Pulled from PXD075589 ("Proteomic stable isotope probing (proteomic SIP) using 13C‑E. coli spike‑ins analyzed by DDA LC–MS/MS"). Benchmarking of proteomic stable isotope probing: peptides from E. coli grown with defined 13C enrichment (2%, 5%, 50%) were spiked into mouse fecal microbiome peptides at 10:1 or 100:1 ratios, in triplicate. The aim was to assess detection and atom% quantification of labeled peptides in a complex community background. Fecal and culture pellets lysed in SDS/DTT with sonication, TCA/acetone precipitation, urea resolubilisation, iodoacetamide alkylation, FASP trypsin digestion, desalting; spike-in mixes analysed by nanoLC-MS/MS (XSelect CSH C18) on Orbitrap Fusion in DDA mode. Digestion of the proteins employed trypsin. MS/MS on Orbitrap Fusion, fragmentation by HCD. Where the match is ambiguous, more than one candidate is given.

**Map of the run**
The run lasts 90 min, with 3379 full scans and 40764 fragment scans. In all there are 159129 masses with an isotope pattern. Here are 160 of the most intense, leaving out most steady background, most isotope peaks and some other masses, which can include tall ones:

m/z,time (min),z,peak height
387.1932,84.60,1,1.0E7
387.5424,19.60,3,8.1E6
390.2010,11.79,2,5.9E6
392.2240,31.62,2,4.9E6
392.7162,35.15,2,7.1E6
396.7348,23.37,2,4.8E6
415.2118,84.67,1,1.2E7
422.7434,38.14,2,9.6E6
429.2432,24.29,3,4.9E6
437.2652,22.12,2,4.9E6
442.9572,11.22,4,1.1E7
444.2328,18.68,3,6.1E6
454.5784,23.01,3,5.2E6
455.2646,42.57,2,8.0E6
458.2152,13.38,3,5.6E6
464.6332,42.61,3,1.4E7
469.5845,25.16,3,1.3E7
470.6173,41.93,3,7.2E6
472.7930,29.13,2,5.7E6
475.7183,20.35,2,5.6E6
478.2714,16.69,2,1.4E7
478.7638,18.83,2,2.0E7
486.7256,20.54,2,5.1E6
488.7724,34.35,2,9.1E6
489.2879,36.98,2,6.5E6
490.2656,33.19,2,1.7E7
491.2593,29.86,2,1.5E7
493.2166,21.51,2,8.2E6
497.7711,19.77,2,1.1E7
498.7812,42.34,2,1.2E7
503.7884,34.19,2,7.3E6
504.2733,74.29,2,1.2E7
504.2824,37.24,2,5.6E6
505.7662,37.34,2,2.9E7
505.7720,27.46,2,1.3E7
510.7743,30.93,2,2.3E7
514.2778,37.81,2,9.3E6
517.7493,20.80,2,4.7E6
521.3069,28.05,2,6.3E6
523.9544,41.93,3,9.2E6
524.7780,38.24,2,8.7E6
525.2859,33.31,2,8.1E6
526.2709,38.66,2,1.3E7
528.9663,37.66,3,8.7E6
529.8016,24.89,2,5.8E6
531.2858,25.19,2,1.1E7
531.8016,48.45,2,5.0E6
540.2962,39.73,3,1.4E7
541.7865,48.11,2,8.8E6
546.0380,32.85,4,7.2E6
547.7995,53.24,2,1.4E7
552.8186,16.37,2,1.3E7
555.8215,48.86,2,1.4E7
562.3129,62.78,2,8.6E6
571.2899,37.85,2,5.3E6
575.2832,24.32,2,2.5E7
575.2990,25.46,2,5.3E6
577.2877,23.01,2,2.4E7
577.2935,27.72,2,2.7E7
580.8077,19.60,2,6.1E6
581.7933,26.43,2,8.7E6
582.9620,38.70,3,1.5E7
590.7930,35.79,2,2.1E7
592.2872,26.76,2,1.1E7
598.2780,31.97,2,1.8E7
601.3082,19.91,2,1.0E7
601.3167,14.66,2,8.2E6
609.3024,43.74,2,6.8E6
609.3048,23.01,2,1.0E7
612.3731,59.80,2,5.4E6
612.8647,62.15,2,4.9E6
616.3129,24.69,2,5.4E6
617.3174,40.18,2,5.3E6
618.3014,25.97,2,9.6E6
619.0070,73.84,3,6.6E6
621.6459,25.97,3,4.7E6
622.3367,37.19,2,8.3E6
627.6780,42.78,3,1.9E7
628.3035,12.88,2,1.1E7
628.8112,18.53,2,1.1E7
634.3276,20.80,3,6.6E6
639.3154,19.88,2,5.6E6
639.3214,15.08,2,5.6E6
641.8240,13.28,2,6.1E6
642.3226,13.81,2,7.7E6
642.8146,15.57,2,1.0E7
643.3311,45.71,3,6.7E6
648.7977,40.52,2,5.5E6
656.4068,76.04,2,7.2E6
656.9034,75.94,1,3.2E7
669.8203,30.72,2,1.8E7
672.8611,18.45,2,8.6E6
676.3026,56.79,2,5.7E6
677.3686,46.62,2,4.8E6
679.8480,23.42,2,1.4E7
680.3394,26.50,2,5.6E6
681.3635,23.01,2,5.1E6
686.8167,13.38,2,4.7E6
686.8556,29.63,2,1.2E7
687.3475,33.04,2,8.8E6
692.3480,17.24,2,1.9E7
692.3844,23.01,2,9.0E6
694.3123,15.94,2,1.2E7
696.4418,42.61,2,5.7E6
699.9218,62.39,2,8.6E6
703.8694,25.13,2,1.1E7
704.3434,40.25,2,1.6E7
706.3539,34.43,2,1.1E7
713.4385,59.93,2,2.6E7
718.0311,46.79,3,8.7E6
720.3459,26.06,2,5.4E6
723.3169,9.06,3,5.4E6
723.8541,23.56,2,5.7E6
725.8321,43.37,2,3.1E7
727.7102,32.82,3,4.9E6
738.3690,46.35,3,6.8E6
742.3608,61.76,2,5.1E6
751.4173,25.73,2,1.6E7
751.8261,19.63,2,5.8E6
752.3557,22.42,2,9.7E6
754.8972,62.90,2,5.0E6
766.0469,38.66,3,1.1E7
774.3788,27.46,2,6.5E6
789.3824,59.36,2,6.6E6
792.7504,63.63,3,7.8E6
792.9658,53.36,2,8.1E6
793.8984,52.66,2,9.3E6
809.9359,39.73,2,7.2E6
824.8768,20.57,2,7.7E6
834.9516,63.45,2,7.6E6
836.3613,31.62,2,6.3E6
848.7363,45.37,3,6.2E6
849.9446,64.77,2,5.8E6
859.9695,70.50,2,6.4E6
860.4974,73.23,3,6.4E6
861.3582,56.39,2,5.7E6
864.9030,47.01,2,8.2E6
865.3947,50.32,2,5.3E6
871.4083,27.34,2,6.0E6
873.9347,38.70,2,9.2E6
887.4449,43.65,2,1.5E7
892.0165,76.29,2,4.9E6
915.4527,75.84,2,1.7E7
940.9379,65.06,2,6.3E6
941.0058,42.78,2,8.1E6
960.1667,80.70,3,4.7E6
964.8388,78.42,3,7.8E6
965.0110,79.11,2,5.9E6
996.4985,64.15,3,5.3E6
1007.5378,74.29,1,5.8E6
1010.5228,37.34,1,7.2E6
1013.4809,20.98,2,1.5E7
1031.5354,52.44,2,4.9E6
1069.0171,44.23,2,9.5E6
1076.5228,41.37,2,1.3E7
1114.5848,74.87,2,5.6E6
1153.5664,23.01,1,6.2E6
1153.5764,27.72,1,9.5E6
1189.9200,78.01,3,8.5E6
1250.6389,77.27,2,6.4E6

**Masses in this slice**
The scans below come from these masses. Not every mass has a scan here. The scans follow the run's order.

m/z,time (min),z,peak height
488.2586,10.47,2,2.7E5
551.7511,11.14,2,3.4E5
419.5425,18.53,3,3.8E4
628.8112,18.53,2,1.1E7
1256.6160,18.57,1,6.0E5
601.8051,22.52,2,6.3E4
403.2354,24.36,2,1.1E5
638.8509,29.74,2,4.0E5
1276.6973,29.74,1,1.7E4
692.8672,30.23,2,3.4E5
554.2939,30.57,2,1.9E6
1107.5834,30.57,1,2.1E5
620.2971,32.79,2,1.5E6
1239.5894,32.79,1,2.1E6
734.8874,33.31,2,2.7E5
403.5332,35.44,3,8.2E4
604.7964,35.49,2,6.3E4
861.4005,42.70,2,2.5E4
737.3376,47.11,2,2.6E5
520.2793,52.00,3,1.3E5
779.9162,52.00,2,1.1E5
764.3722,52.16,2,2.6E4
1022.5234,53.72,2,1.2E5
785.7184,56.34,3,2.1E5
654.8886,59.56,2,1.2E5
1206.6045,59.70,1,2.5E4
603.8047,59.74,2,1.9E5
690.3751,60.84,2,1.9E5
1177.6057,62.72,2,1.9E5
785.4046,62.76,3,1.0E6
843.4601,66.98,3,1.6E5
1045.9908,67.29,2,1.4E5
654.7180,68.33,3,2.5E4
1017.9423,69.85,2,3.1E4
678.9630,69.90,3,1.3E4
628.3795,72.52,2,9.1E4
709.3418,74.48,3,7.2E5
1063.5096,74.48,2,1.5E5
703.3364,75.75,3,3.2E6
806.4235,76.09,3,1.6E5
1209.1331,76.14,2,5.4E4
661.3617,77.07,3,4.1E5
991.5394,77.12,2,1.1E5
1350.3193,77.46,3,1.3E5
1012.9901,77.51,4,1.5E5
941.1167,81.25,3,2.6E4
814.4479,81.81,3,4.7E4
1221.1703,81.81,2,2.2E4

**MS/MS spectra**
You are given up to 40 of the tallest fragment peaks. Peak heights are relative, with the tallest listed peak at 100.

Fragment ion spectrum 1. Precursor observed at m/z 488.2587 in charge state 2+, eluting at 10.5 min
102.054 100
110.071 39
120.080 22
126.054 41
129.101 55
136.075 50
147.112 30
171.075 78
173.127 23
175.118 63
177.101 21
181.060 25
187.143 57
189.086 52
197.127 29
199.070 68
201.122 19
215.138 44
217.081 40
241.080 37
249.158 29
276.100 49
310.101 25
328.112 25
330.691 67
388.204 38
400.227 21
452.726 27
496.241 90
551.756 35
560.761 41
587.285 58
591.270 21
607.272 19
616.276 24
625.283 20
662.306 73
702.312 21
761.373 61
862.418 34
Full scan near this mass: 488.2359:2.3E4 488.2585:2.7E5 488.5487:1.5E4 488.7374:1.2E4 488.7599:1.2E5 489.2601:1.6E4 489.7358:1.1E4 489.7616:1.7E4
First choice: LTVADNSGAK
Posterior probability: 0.99
Fragment ions: y7 = 662.306, y8 = 761.373, a2 = 187.143, y1-H2O = 129.101, b2 = 215.138, y9 = 862.418, y1 = 147.112, b2-H2O = 197.127, y6 = 591.270, y2-NH3 = 201.122

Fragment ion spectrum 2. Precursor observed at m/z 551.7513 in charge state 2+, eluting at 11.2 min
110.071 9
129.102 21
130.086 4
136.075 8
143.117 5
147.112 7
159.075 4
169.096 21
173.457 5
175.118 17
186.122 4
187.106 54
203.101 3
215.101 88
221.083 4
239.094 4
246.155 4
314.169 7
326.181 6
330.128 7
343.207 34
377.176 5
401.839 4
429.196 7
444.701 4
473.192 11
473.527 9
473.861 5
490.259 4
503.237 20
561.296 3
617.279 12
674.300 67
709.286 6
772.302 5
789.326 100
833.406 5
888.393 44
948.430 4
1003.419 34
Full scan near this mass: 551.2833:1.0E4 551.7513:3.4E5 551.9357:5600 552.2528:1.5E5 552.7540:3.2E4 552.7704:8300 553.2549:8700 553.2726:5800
First choice: VDVDGNC(+57.02)PAR
Posterior probability: 0.99
Fragment ions: y7 = 789.326, b2 = 215.101, y6 = 674.300, a2 = 187.106, y8 = 888.393, y9 = 1003.419, y3 = 343.207, internal PA = 169.096, y4 = 503.237, y1 = 175.118, y5 = 617.279, b3 = 314.169, internal DVD = 330.128, b4 = 429.196, y3-NH3 = 326.181, y7-NH3 = 772.302, y8 2+ = 444.701, y2 = 246.155

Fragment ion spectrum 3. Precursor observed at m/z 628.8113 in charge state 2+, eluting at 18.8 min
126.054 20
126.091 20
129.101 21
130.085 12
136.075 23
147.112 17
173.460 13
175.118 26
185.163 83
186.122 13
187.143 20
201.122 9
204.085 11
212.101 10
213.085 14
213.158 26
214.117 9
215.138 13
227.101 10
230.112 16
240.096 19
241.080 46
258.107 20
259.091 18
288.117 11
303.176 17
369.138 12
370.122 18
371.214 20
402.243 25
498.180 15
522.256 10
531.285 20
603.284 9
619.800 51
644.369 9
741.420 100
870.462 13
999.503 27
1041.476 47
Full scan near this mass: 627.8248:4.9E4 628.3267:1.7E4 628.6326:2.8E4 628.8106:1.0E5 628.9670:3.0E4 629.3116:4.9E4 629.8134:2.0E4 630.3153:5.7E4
First choice: QEEEPLEVQR
Posterior probability: 0.99
Fragment ions: y6 = 741.420, precursor-H2O 2+ = 619.800, b2-NH3 = 241.080, y8 = 999.503, y1 = 175.118, y3 = 402.243, y6 2+ = 371.214, b2 = 258.107, y4 = 531.285, b2-H2O = 240.096, b3-NH3 = 370.122, internal EE = 259.091, y2 = 303.176, a2 = 230.112, b4-H2O = 498.180, y7 = 870.462, b3-H2O = 369.138, internal EP = 227.101, y5 = 644.369

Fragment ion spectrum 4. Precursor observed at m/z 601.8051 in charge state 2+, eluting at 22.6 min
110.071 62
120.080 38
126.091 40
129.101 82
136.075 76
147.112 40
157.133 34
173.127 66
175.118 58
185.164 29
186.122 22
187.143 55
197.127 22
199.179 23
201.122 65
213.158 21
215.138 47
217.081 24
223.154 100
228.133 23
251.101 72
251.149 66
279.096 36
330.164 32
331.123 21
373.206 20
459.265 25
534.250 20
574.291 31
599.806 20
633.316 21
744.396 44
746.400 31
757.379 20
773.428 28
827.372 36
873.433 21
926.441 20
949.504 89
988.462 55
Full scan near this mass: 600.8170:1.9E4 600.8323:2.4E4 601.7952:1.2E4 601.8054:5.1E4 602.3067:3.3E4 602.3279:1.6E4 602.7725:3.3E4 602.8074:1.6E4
First choice: LTDEGLDGVQR
Posterior probability: 0.99
Fragment ions: y1 = 175.118, a2 = 187.143, y9 = 988.462, b2 = 215.138, y7 = 744.396, b3 = 330.164, y5 = 574.291, y4 = 459.265, b2-H2O = 197.127, y8 = 873.433

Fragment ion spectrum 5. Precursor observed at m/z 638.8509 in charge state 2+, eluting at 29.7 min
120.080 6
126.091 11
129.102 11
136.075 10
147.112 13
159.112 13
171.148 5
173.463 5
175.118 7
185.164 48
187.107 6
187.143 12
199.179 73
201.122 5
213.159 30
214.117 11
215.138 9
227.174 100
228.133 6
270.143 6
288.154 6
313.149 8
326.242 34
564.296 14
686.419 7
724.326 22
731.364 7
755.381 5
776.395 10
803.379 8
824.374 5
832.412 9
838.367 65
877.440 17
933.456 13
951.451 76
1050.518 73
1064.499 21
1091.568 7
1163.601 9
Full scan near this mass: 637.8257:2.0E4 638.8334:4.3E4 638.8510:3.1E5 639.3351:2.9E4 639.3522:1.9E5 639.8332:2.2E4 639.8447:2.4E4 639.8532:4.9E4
First choice: ILVLNC(+57.02)GSSSVK
Posterior probability: 0.99
Fragment ions: b2 = 227.174, y9 = 951.451, y10 = 1050.518, a2 = 199.179, y8 = 838.367, internal LV-CO = 185.164, b3 = 326.242, internal LV = 213.159, y7 = 724.326, y6 = 564.296, y1 = 147.112, internal SV-CO = 159.112, y1-H2O = 129.102, y11 = 1163.601, internal SV = 187.107, internal LN = 228.133

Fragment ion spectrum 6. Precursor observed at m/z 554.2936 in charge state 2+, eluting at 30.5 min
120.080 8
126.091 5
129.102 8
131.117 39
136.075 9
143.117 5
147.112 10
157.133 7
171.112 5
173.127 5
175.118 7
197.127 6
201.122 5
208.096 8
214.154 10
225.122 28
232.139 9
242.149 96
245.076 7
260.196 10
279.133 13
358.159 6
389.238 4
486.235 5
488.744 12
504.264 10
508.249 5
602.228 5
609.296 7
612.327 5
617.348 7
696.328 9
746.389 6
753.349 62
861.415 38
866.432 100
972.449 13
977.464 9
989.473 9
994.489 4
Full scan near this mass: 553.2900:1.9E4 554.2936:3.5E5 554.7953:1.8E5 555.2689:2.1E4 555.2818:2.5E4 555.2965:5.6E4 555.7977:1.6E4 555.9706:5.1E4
First choice: IQIGSTFEGR
Posterior probability: 0.99
Fragment ions: y8 = 866.432, b2 = 242.149, y7 = 753.349, b2-NH3 = 225.122, y9-H2O 2+ = 488.744, a2 = 214.154, y2 = 232.139, y9-NH3 = 977.464, y6 = 696.328, imm F = 120.080, y5 = 609.296, y1 = 175.118, y4 = 508.249, internal IG-CO = 143.117, internal IG = 171.112, y9 = 994.489

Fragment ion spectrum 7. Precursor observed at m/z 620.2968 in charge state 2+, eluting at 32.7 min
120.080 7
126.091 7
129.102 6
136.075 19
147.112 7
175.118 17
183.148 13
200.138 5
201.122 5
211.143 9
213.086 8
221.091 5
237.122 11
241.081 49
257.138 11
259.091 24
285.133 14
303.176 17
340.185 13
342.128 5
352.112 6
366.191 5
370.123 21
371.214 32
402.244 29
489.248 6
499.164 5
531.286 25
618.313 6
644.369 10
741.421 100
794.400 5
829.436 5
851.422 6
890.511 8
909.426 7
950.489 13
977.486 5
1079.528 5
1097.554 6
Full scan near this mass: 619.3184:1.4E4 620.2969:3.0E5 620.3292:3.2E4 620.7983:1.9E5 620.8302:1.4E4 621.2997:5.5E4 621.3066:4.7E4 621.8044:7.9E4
Against scan 3, the neutral mass is about 17.03 Da lighter. Recurring here: scan 3's y1, y2, y3, y4, y5, y6 and y6 2+. Moved by the same mass: that scan's b2 to 241.081.
First choice: (-17.03)-QEEEPLEVQR
Posterior probability: 0.99
Fragment ions: y6 = 741.421, b2 = 241.081, y6 2+ = 371.214, y3 = 402.244, y4 = 531.286, internal EE = 259.091, b3 = 370.123, y2 = 303.176, y1 = 175.118, internal EPL = 340.185, internal PL-CO = 183.148, y5 = 644.369, internal PL = 211.143, a2 = 213.086, b3-H2O = 352.112, a3 = 342.128, b4 = 499.164

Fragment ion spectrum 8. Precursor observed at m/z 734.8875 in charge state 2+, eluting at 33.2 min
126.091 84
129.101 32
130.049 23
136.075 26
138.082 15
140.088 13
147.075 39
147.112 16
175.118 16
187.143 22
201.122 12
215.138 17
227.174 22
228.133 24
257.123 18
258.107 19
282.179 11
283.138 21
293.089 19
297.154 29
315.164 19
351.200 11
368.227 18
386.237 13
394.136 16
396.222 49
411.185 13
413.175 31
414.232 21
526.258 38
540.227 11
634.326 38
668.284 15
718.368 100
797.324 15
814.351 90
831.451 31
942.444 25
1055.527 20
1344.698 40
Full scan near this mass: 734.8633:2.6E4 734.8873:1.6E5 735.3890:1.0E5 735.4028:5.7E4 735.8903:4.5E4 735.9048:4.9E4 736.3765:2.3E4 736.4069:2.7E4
First choice: GGLSVIKPPTDEQQ
Posterior probability: 0.90
Fragment ions: y7 = 814.351, b5-H2O = 396.222, y1 = 147.075, b4-H2O = 297.154, y8 = 942.444, b3 = 228.133, y1-NH3 = 130.049, b5 = 414.232, y9 = 1055.527, y2-NH3 = 258.107, b4 = 315.164, y2-H2O = 257.123, internal PPTDEQ = 668.284, y7-NH3 = 797.324, a5 = 386.237, internal PPTD = 411.185, internal PPTDE = 540.227

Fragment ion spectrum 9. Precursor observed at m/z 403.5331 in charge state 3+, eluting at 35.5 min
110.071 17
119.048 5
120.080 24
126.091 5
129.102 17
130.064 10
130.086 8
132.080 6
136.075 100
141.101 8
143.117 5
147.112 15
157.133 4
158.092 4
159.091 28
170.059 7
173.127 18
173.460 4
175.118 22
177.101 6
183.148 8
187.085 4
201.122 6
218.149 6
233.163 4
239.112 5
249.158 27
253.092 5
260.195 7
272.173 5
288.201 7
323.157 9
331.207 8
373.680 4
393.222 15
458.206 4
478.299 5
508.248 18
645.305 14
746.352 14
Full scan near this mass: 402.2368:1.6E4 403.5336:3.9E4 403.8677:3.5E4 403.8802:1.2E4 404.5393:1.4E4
First choice: YIWTHDAFR
Posterior probability: 0.99
Fragment ions: imm Y = 136.075, imm W = 159.091, a2 = 249.158, imm F = 120.080, y1 = 175.118, y4 = 508.248, imm H = 110.071, y3 = 393.222, y6 = 746.352, y5 = 645.305, y5 2+ = 323.157, internal TH = 239.112, internal HD = 253.092, y6 2+ = 373.680, y7-NH3 2+ = 458.206, y1-NH3 = 158.092

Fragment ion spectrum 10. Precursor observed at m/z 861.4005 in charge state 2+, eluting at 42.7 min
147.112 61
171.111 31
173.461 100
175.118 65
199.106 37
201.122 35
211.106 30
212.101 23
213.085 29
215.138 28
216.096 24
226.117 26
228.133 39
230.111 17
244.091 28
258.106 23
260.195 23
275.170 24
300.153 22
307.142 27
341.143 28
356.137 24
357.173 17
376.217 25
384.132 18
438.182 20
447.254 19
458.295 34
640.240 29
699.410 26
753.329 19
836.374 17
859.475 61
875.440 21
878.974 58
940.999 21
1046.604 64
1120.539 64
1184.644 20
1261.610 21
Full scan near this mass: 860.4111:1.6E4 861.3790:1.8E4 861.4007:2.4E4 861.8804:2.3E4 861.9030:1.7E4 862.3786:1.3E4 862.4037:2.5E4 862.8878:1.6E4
First choice: TPDQEEFAEEVATGAK
Posterior probability: 0.90
Fragment ions: y1 = 147.112, b2 = 199.106, y2-NH3 = 201.122, a2 = 171.111, internal PDQ = 341.143, y4 = 376.217, y3 = 275.170, internal ATG-H2O = 212.101, internal EVA = 300.153, y9 = 875.440, y5 = 447.254, y14-H2O 2+ = 753.329, internal ATG = 230.111

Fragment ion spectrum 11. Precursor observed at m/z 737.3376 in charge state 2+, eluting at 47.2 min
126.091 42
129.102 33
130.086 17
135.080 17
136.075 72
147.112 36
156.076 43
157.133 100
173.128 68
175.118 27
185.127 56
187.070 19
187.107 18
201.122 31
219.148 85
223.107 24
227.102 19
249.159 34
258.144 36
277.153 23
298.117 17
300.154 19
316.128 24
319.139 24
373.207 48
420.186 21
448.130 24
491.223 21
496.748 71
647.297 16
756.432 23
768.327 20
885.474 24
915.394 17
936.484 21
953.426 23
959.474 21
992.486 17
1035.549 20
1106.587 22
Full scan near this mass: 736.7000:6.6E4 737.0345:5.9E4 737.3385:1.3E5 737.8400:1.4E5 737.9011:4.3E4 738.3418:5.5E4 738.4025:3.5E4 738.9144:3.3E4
First choice: ALSTDAFNYATYH
Posterior probability: 0.99
Fragment ions: a2 = 157.133, imm Y = 136.075, b2 = 185.127, b4 = 373.207, y1 = 156.076, y2 = 319.139, y4 = 491.223, y3 = 420.186, y6 = 768.327, y7 = 915.394

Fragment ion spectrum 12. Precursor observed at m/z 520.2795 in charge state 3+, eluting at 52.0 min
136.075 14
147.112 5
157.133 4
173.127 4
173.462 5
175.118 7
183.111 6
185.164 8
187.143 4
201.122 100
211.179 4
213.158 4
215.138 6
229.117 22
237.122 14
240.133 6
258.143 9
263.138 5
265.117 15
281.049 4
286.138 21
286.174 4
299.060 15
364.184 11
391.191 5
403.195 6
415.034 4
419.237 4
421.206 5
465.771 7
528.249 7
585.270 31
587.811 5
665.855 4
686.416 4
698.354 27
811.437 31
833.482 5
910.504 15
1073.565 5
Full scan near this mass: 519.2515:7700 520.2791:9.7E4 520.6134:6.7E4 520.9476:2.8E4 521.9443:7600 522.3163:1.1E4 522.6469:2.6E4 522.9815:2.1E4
First choice: DLGVTYVILGHSER
Posterior probability: 0.99
Fragment ions: a2 = 201.122, y5 = 585.270, y7 = 811.437, y6 = 698.354, b2 = 229.117, b3 = 286.138, y8 = 910.504, internal TY = 265.117, internal TY-CO = 237.122, imm Y = 136.075, internal VTY = 364.184, a3 = 258.143, internal VI-CO = 185.164, y1 = 175.118, y4 = 528.249, y10 2+ = 587.811, y3 = 391.191, y9 = 1073.565, internal GVTY = 421.206, internal YV = 263.138, internal VI = 213.158, y12 2+ = 665.855

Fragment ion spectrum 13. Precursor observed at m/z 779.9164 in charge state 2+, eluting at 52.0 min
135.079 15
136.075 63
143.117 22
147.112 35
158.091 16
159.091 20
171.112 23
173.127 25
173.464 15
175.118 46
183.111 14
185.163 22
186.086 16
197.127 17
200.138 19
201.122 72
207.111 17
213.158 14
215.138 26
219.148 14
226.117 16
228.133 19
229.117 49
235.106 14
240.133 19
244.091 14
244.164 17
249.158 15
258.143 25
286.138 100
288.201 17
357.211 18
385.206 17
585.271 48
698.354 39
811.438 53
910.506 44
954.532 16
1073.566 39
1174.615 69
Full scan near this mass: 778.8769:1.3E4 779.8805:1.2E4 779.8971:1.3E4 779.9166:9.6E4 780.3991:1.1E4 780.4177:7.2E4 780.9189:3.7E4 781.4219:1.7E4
Same neutral mass as scan 12, in a different charge state and at about the same time. The peaks in common include that scan's b2, b3, y1, y5, y6, y7, y8 and y9.
First choice: DLGVTYVILGHSER
Posterior probability: 0.99
Fragment ions: b3 = 286.138, a2 = 201.122, y10 = 1174.615, imm Y = 136.075, y7 = 811.438, b2 = 229.117, y5 = 585.271, y1 = 175.118, y8 = 910.506, y6 = 698.354, y9 = 1073.566, a3 = 258.143, internal LG = 171.112, internal LG-CO = 143.117, internal VI-CO = 185.163, a4 = 357.211, b4 = 385.206, y1-NH3 = 158.091, internal VI = 213.158

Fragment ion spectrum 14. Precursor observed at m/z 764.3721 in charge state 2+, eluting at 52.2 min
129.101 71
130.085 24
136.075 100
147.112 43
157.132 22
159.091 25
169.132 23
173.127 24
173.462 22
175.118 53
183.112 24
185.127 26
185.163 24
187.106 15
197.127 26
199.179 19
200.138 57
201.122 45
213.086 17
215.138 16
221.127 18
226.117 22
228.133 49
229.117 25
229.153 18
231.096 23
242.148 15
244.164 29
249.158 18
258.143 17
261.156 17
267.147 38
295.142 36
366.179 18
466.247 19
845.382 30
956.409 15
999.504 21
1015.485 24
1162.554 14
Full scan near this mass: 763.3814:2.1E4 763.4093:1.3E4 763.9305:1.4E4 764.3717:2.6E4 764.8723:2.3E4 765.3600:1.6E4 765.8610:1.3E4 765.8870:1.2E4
First choice: FFAFGINAENNQR
Posterior probability: 0.85
Competing matches: something unlisted 0.15
Fragment ions: y1 = 175.118, a2 = 267.147, b2 = 295.142, y7 = 845.382, y9 = 1015.485, b3 = 366.179, y10 = 1162.554

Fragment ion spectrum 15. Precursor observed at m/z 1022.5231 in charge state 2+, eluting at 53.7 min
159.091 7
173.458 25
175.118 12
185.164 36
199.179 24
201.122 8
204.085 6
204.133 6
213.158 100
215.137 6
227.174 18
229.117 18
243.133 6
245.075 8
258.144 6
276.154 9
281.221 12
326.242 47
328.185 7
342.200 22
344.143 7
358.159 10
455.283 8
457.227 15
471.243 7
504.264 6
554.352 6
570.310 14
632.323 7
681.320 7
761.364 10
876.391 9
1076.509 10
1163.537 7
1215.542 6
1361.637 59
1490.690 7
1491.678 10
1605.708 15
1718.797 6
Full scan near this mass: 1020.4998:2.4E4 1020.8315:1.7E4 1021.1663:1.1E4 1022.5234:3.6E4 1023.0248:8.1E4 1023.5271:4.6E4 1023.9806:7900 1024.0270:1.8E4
First choice: VLILDEPTSSLDEQEVQ(+0.98)K
Posterior probability: 0.99
Fragment ions: b2 = 213.158, y12 = 1361.637, b3 = 326.242, a2 = 185.164, internal LI-CO = 199.179, internal ILD = 342.200, internal LD = 229.117, internal LI = 227.174, y14 = 1605.708, y6 = 761.364, internal LDE = 358.159, y9 = 1076.509, y7 = 876.391, y2 = 276.154, internal LILD = 455.283, internal SL = 201.122, internal DE = 245.075, y5 = 632.323, y10 = 1163.537, internal ILDE = 471.243, y12 2+ = 681.320, y13 = 1490.690, y2-H2O = 258.144, y4 = 504.264, y15 = 1718.797, b5 = 554.352

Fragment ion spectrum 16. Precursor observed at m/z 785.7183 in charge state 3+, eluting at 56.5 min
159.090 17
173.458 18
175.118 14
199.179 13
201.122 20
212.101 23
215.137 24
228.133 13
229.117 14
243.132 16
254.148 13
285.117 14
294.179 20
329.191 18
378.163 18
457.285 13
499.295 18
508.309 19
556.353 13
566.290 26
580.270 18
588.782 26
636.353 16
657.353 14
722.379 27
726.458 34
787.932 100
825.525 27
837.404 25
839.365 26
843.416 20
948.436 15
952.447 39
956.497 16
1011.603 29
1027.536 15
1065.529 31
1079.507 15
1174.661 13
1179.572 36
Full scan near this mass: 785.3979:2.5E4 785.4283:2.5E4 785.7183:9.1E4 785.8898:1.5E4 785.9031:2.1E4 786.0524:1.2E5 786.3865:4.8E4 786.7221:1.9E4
First choice: not identified

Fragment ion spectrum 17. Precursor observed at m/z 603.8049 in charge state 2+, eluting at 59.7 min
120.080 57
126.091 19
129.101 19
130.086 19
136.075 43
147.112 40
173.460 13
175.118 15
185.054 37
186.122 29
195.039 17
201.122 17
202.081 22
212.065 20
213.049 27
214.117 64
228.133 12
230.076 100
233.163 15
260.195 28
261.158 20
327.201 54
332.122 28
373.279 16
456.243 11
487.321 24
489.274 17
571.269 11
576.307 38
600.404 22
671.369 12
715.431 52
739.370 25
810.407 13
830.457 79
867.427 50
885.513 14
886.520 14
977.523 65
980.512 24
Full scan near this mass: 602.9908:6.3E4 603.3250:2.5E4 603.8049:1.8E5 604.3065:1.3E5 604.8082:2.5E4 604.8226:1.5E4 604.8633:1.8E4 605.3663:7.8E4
First choice: DNFDDLNLLK
Posterior probability: 0.99
Fragment ions: b2 = 230.076, y7 = 830.457, y8 = 977.523, imm F = 120.080, y6 = 715.431, y1 = 147.112, y2 = 260.195, b2-NH3 = 213.049, y4 = 487.321, y5 = 600.404, a2 = 202.081, b2-H2O = 212.065, y1-H2O = 129.101, y1-NH3 = 130.086, y3 = 373.279, internal LN = 228.133, internal DLNL = 456.243

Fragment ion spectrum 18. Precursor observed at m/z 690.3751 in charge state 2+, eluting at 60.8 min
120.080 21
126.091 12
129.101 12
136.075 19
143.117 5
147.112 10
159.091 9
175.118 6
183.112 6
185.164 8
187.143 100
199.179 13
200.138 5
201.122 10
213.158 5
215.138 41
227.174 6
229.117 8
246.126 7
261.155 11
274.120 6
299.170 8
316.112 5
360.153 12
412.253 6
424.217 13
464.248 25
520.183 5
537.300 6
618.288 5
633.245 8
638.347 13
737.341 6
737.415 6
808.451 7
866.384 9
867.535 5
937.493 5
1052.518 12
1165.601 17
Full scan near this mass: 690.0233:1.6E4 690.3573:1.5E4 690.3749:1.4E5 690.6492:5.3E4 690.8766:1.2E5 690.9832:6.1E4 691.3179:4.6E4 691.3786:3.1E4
First choice: TILDEAVTLYNK
Posterior probability: 0.99
Fragment ions: a2 = 187.143, b2 = 215.138, imm Y = 136.075, y10 = 1165.601, internal IL-CO = 199.179, y3 = 424.217, y5 = 638.347, y1-H2O = 129.101, y9 = 1052.518, y2 = 261.155, internal VT = 201.122, y1 = 147.112, internal LD = 229.117, y7 = 808.451, internal VT-H2O = 183.112, internal IL = 227.174, y4 = 537.300, y6 = 737.415, y8 = 937.493, internal DEA = 316.112

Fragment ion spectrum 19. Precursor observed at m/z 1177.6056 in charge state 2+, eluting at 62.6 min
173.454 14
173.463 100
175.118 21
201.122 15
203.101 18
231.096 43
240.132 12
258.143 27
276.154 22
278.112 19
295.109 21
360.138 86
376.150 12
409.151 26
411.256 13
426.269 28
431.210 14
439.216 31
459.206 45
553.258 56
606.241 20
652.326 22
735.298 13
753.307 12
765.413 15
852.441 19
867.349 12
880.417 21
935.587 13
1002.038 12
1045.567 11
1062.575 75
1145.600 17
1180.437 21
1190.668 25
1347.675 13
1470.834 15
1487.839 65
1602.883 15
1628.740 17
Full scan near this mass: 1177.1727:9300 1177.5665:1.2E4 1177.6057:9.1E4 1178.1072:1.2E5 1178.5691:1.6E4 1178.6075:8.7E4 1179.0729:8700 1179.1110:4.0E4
First choice: TEEVM(+15.99)FNPSLKPLSLVNYEK
Posterior probability: 0.99
Fragment ions: b3 = 360.138, y9 = 1062.575, y13 = 1487.839, y4 = 553.258, b4 = 459.206, b2 = 231.096, y3 = 439.216, internal PSLK = 426.269, y2-H2O = 258.143, internal M(+15.99)FN = 409.151, y10 = 1190.668, y2 = 276.154, y5 = 652.326, internal M(+15.99)F = 295.109, b5 = 606.241, internal NY = 278.112, y7 = 852.441, a2 = 203.101, precursor-CH4SO 2+ = 1145.600, y6 = 765.413, internal SL = 201.122, a4 = 431.210, b6-H2O = 735.298, internal PLSL = 411.256, b7 = 867.349, b6 = 753.307, internal EVM(+15.99) = 376.150

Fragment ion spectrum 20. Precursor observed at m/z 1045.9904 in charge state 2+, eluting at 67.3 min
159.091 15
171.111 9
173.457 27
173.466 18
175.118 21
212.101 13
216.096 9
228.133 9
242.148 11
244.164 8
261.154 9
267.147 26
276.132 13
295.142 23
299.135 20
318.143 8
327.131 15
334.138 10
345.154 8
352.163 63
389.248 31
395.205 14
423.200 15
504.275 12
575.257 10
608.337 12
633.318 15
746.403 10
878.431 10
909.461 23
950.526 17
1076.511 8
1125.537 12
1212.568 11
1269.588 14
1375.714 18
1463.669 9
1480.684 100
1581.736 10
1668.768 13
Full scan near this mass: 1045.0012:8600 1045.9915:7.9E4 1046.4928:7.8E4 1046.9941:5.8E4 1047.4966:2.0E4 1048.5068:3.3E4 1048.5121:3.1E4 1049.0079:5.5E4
First choice: FFGASTPNGSTDYIEDLTR
Posterior probability: 0.99
Fragment ions: y13 = 1480.684, b3 = 352.163, y3 = 389.248, a2 = 267.147, b2 = 295.142, y7 = 909.461, y1 = 175.118, b4 = 423.200, y5 = 633.318, y11 = 1269.588, a4 = 395.205, internal PN = 212.101, y15 = 1668.768, internal FGA = 276.132, y4 = 504.275, y9 = 1125.537, y10 = 1212.568, y14 = 1581.736, y6 = 746.403, internal GAS = 216.096, y13-NH3 = 1463.669

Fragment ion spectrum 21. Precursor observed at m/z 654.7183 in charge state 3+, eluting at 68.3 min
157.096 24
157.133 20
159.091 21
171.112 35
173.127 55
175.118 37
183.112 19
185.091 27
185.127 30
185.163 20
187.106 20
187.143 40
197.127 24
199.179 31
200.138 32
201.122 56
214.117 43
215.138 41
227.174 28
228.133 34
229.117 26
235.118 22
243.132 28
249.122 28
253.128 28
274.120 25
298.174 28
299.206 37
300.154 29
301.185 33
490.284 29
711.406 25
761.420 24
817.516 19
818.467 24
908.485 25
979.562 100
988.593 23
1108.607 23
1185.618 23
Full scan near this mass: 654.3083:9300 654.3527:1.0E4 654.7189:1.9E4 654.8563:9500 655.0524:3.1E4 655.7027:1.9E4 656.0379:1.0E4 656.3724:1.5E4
First choice: VGGLTLSLLEPHSTLVAVR
Posterior probability: 0.90
Fragment ions: y9 = 979.562, b3 = 214.117, y1 = 175.118, internal GGL = 228.133, y9 2+ = 490.284, y13 2+ = 711.406, y15 2+ = 818.467, b2 = 157.096, y10 = 1108.607

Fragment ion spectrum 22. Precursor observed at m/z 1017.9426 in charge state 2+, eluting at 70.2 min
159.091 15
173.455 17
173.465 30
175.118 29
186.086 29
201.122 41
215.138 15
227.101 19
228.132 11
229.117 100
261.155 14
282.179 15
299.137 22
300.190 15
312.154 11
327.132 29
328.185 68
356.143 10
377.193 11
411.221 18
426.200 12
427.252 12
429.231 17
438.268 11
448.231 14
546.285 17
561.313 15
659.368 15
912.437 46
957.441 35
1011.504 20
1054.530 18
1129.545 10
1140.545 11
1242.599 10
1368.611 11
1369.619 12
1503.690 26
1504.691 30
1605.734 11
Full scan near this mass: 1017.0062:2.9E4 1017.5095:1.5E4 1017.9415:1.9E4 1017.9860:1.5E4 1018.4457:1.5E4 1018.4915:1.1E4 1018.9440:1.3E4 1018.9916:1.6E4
First choice: DNFTGEC(+57.02)AEVGMYLAMAR
Posterior probability: 0.90
Fragment ions: y8 = 912.437, y1 = 175.118, y9 = 1011.504, y5 = 561.313, y4 = 448.231, y3 = 377.193, y10 = 1140.545

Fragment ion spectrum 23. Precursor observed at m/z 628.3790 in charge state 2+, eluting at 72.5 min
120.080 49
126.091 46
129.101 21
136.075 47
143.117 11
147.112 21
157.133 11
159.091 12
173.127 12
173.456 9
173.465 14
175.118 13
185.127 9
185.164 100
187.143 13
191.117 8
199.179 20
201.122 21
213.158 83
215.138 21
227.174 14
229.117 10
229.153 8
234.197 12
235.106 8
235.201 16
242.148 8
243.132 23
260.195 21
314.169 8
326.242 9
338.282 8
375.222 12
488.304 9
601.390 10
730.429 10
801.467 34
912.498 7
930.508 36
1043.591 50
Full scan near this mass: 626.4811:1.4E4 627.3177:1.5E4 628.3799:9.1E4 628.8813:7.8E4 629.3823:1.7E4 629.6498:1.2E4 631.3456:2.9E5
First choice: VLLEAELLDLK
Posterior probability: 0.99
Fragment ions: a2 = 185.164, b2 = 213.158, y9 = 1043.591, y8 = 930.508, y7 = 801.467, internal LE = 243.132, y1 = 147.112, internal LE-CO = 215.138, y1-H2O = 129.101, y2 = 260.195, internal LD-CO = 201.122, internal LL-CO = 199.179, internal LL = 227.174, y3 = 375.222, internal LD = 229.117, y5 = 601.390, y6 = 730.429, b3 = 326.242, y4 = 488.304, internal LEA = 314.169, y8-H2O = 912.498

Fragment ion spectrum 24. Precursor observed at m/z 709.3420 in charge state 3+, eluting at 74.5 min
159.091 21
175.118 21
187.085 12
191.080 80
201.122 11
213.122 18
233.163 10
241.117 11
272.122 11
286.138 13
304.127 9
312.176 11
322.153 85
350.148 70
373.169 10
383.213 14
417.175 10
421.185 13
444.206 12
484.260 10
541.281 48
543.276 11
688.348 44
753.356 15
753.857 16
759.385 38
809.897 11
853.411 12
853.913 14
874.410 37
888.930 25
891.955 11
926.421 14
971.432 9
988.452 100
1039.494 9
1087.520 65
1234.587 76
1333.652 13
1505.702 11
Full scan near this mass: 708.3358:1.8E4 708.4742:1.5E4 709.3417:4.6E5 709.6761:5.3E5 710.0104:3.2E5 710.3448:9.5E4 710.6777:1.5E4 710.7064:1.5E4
First choice: YWASLGDVFVNDAFGTAHR
Posterior probability: 0.99
Fragment ions: y9 = 988.452, a2 = 322.153, y11 = 1234.587, b2 = 350.148, y10 = 1087.520, y5 = 541.281, y6 = 688.348, y7 = 759.385, y8 = 874.410, y17 2+ = 888.930, y1 = 175.118, imm W = 159.091, y14 2+ iso1 = 753.857, y14 2+ = 753.356, y3 = 383.213, y16 2+ iso1 = 853.913, y12 = 1333.652, b3 = 421.185, internal LGD = 286.138, y16 2+ = 853.411, internal GDV = 272.122, y14 = 1505.702, y2 = 312.176, y15 2+ = 809.897, internal SL = 201.122, internal SLGD = 373.169, y4 = 484.260, y9-NH3 = 971.432

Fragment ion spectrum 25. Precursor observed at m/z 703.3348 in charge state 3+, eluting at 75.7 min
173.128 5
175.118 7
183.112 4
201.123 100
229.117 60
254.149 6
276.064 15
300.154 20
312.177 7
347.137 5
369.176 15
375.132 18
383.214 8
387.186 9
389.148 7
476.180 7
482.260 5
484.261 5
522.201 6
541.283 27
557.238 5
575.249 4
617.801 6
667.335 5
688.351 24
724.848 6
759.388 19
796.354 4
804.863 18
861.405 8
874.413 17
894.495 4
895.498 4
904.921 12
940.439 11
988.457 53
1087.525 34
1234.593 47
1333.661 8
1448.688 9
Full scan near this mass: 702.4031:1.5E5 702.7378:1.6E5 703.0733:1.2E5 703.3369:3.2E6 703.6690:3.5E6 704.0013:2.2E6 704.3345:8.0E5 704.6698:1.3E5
Against scan 24, the neutral mass is about 18.02 Da lighter. Recurring here: scan 24's y3, y4, y5, y6, y7, y9, y10 and y12.
First choice: YWAS(-18.01)LGDVFVNDAFGTAHR
Posterior probability: 0.80
Competing matches: something unlisted 0.20
Fragment ions: y9 = 988.457, b11 = 1234.593, y10 = 1087.525, y5 = 541.283, y6 = 688.351, y7 = 759.388, b8 = 874.413, y13 = 1448.688, y12 = 1333.661, y3 = 383.214, y1 = 175.118, y2 = 312.177, y11 2+ = 617.801, y13 2+ = 724.848, internal AS(-18.01)L = 254.149, y4 = 484.261, y12 2+ = 667.335, internal S(-18.01)L = 183.112

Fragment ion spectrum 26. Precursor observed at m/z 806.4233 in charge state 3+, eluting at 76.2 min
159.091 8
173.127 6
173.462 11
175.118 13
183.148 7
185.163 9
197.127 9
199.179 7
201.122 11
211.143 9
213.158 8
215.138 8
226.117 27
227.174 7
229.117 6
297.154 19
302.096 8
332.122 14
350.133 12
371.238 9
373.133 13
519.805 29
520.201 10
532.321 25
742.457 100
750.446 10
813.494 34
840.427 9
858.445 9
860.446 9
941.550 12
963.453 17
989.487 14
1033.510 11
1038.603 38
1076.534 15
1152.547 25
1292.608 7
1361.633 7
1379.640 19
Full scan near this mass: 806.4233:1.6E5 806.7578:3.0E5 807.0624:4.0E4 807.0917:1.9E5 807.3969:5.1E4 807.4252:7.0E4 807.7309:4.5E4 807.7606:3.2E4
First choice: N(+0.98)GEAFKPAFLTDSPQAPLPIFR
Posterior probability: 0.98
Fragment ions: y6 = 742.457, y9 = 1038.603, y7 = 813.494, y9 2+ = 519.805, internal PQ = 226.117, y4 = 532.321, b13 = 1379.640, internal PQA = 297.154, b9 = 963.453, b10 = 1076.534, y1 = 175.118, b4 = 373.133, y8 = 941.550, b5 = 520.201, internal LT-H2O = 197.127, internal PL = 211.143, b3 = 302.096, internal LT = 215.138, b13-H2O = 1361.633, internal PL-CO = 183.148, b12 = 1292.608

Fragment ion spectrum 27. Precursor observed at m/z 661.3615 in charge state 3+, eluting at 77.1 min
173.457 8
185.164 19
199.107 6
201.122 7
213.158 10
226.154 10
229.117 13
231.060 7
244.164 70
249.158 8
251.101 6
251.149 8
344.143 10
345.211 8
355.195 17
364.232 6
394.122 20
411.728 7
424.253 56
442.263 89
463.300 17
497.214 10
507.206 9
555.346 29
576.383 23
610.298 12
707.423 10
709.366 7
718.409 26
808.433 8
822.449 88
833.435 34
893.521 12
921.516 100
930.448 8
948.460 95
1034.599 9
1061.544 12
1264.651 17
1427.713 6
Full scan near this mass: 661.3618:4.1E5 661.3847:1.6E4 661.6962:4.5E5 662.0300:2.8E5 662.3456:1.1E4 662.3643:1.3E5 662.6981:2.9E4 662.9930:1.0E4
First choice: VILHLMDVIDDYIPTPK
Posterior probability: 0.99
Fragment ions: b8 = 921.516, y8 = 948.460, y4 = 442.263, b7 = 822.449, y2 = 244.164, y4-H2O = 424.253, y7 = 833.435, y5 = 555.346, y6 = 718.409, b5 = 576.383, internal DDY = 394.122, a2 = 185.164, b4 = 463.300, b11 = 1264.651, internal ID = 229.117, a8 = 893.521, y9 = 1061.544, internal IDD = 344.143, b2 = 213.158, y2-H2O = 226.154, b6 = 707.423, internal HLMD = 497.214, b9 = 1034.599, internal IDDY = 507.206, internal LH = 251.149, y8-H2O = 930.448, y3 = 345.211, internal DD = 231.060, internal ID-CO = 201.122, b7 2+ = 411.728, internal ILH = 364.232, internal PT = 199.107, b12 = 1427.713

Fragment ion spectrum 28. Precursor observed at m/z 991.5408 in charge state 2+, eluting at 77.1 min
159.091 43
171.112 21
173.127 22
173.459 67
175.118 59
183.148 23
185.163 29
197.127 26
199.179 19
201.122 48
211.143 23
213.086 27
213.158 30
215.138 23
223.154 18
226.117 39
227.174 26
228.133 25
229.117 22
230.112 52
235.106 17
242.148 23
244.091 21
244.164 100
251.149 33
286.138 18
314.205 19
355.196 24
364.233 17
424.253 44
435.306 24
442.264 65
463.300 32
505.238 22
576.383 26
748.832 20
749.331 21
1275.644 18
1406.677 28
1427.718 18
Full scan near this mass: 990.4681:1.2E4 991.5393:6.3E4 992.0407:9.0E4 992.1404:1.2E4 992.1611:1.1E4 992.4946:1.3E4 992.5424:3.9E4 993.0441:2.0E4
The same neutral mass as scan 27, in a different charge state and at about the same time. Recurring here: scan 27's b2, b4, b5, b12, y2 and y4.
First choice: VILHLMDVIDDYIPTPK
Posterior probability: 0.90
Fragment ions: y2 = 244.164, y4 = 442.264, y4-H2O = 424.253, b4 = 463.300, b2 = 213.158, a2 = 185.163, y12 = 1406.677, b5 = 576.383, a4 = 435.306, b12 = 1427.718, y11 = 1275.644, internal ILH = 364.233

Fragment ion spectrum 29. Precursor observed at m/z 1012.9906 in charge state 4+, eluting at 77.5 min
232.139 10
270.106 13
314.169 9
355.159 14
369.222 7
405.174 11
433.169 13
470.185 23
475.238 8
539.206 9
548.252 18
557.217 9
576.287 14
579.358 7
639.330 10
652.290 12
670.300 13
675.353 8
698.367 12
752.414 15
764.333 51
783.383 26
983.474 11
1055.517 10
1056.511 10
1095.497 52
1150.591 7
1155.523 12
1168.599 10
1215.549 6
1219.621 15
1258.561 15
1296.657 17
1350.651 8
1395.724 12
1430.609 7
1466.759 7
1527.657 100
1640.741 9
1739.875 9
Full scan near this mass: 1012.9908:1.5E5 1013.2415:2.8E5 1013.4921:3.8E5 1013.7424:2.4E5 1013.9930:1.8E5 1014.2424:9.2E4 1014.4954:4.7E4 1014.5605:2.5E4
First choice: LAEPVELSDTIQVAC(+57.02)IPEQDSLLPGDYPC(+57.02)YVTGWGR
Posterior probability: 0.99
Fragment ions: y13 = 1527.657, y9 = 1095.497, y13 2+ = 764.333, internal PEQD = 470.185, y9 2+ = 548.252, b12 = 1296.657, b7 = 752.414, y10 = 1258.561, internal PEQ = 355.159, y5 = 576.287, internal PGD = 270.106, internal PEQDSL = 670.300, internal PGDY = 433.169, y20 2+ = 1155.523, b13 = 1395.724, y2 = 232.139, b6 = 639.330, b11 = 1168.599, b10 = 1055.517, b16 = 1739.875, y14 = 1640.741, b3 = 314.169, internal PEQDS = 557.217, y4 = 475.238, y6 = 675.353, b11-H2O = 1150.591, b14 = 1466.759, y12 = 1430.609

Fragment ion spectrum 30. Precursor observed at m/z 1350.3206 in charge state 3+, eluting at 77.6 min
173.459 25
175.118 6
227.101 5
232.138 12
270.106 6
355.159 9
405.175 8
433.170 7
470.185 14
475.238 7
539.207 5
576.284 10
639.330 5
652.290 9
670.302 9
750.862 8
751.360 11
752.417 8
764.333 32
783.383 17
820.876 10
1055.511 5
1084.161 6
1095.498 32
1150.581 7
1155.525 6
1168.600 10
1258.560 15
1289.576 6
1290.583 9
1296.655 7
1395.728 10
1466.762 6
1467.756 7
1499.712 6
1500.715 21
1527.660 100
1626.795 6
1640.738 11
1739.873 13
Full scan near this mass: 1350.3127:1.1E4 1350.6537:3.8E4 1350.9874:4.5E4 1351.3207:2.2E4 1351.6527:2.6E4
Same neutral mass as scan 29, at another charge and at about the same time. The peaks in common include scan 29's y4, y5, y9, y10, y13, y13 2+, y14 and y20 2+.
First choice: LAEPVELSDTIQVAC(+57.02)IPEQDSLLPGDYPC(+57.02)YVTGWGR
Posterior probability: 0.90
Fragment ions: y13 = 1527.660, y13 2+ = 764.333, y9 = 1095.498, y10 = 1258.560, internal PEQD = 470.185, b16 = 1739.873, y2 = 232.138, y14 = 1640.738, b11 = 1168.600, y5 = 576.284, y14 2+ = 820.876, b13 = 1395.728, internal PEQ = 355.159, internal PEQDSL = 670.302, b7 = 752.417, internal PGDY = 433.170, b11-H2O = 1150.581, b14 iso1 = 1467.756, y4 = 475.238, b12 = 1296.655, y1 = 175.118, internal PGD = 270.106, b14 = 1466.762, b15 = 1626.795, y20 2+ = 1155.525, b10 = 1055.511, internal EP = 227.101, b6 = 639.330

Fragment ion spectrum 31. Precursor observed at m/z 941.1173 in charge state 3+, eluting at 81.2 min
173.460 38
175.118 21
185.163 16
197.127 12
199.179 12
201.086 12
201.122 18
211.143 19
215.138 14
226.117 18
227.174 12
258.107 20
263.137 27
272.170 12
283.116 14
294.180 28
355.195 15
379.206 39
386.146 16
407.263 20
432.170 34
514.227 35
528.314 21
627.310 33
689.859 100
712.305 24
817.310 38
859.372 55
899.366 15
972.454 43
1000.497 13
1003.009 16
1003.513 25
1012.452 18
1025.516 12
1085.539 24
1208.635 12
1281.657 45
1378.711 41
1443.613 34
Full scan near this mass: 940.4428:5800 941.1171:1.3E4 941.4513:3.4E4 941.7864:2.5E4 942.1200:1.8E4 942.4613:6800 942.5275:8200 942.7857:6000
First choice: SSQEPQC(+57.02)PPGFDLPPVILFSMDGFR
Posterior probability: 0.90
Fragment ions: y12 2+ = 689.859, y7 = 859.372, y11 = 1281.657, y8 = 972.454, y12 = 1378.711, y3 = 379.206, b7 = 817.310, internal PPGFD = 514.227, b13 = 1443.613, b4 = 432.170, internal PPGFDL = 627.310, internal PPV = 294.180, y18 2+ iso1 = 1003.513, y9 = 1085.539, y6 = 712.305, y1 = 175.118, internal QE = 258.107, internal LPPV = 407.263, internal LP = 211.143, internal PQ = 226.117, internal PQC(+57.02) = 386.146, y18 2+ = 1003.009, internal IL = 227.174, internal IL-CO = 199.179, internal PV = 197.127

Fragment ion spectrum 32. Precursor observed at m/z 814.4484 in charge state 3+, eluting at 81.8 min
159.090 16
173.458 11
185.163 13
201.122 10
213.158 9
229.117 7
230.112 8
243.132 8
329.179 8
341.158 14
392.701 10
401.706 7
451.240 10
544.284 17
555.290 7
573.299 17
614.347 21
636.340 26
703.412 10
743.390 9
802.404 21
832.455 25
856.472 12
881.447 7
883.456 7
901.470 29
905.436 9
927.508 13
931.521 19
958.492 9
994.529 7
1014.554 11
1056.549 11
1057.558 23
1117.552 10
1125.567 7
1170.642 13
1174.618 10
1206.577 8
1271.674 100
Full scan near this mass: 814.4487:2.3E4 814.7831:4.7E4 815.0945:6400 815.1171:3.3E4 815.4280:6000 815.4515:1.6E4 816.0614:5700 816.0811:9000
First choice: GVPATFGVTQVIPGWVEALQLMK
Posterior probability: 0.90
Fragment ions: y11 = 1271.674, y11 2+ = 636.340, y7 = 832.455, b11 = 1057.558, y8 = 931.521, b6 = 573.299, imm W = 159.090, internal PGW = 341.158, internal VI-CO = 185.163, b12 = 1170.642, y6 = 703.412, y10 = 1174.618, internal VT = 201.122, b10 = 958.492, internal VI = 213.158, internal TQ = 230.112, internal VTQ = 329.179, internal VE = 229.117, b6-H2O = 555.290

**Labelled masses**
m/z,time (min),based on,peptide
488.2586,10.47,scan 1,LTVADNSGAK
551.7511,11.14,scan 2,VDVDGNC(+57.02)PAR
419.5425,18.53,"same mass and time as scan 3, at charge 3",QEEEPLEVQR
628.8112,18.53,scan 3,QEEEPLEVQR
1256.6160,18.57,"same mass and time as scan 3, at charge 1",QEEEPLEVQR
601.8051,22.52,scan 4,LTDEGLDGVQR
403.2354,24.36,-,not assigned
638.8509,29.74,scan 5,ILVLNC(+57.02)GSSSVK
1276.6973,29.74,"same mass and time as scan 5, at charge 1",ILVLNC(+57.02)GSSSVK
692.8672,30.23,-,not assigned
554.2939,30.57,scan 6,IQIGSTFEGR
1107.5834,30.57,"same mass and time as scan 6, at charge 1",IQIGSTFEGR
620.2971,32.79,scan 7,(-17.03)-QEEEPLEVQR
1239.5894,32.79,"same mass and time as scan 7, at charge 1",(-17.03)-QEEEPLEVQR
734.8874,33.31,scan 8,GGLSVIKPPTDEQQ
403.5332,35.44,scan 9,YIWTHDAFR
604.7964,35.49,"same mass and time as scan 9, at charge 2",YIWTHDAFR
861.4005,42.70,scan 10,TPDQEEFAEEVATGAK
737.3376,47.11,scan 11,ALSTDAFNYATYH
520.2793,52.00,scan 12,DLGVTYVILGHSER
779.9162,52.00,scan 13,DLGVTYVILGHSER
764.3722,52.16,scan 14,FFAFGINAENNQR
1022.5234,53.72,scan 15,VLILDEPTSSLDEQEVQ(+0.98)K
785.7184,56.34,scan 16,not assigned
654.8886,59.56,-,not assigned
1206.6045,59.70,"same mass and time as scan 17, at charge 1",DNFDDLNLLK
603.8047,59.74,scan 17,DNFDDLNLLK
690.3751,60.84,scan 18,TILDEAVTLYNK
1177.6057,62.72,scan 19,TEEVM(+15.99)FNPSLKPLSLVNYEK
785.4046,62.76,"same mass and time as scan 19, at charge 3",TEEVM(+15.99)FNPSLKPLSLVNYEK
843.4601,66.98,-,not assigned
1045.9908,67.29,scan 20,FFGASTPNGSTDYIEDLTR
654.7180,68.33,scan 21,VGGLTLSLLEPHSTLVAVR
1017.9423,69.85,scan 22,DNFTGEC(+57.02)AEVGMYLAMAR
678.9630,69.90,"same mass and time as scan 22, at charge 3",DNFTGEC(+57.02)AEVGMYLAMAR
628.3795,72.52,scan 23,VLLEAELLDLK
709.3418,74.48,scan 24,YWASLGDVFVNDAFGTAHR
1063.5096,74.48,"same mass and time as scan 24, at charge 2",YWASLGDVFVNDAFGTAHR
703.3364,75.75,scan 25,YWAS(-18.01)LGDVFVNDAFGTAHR (uncertain)
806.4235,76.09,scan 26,N(+0.98)GEAFKPAFLTDSPQAPLPIFR
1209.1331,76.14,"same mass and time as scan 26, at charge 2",N(+0.98)GEAFKPAFLTDSPQAPLPIFR
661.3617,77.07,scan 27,VILHLMDVIDDYIPTPK
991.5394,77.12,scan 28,VILHLMDVIDDYIPTPK
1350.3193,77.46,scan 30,LAEPVELSDTIQVAC(+57.02)IPEQDSLLPGDYPC(+57.02)YVTGWGR
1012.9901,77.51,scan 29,LAEPVELSDTIQVAC(+57.02)IPEQDSLLPGDYPC(+57.02)YVTGWGR
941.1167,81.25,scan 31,SSQEPQC(+57.02)PPGFDLPPVILFSMDGFR
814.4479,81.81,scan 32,GVPATFGVTQVIPGWVEALQLMK
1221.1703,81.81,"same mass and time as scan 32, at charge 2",GVPATFGVTQVIPGWVEALQLMK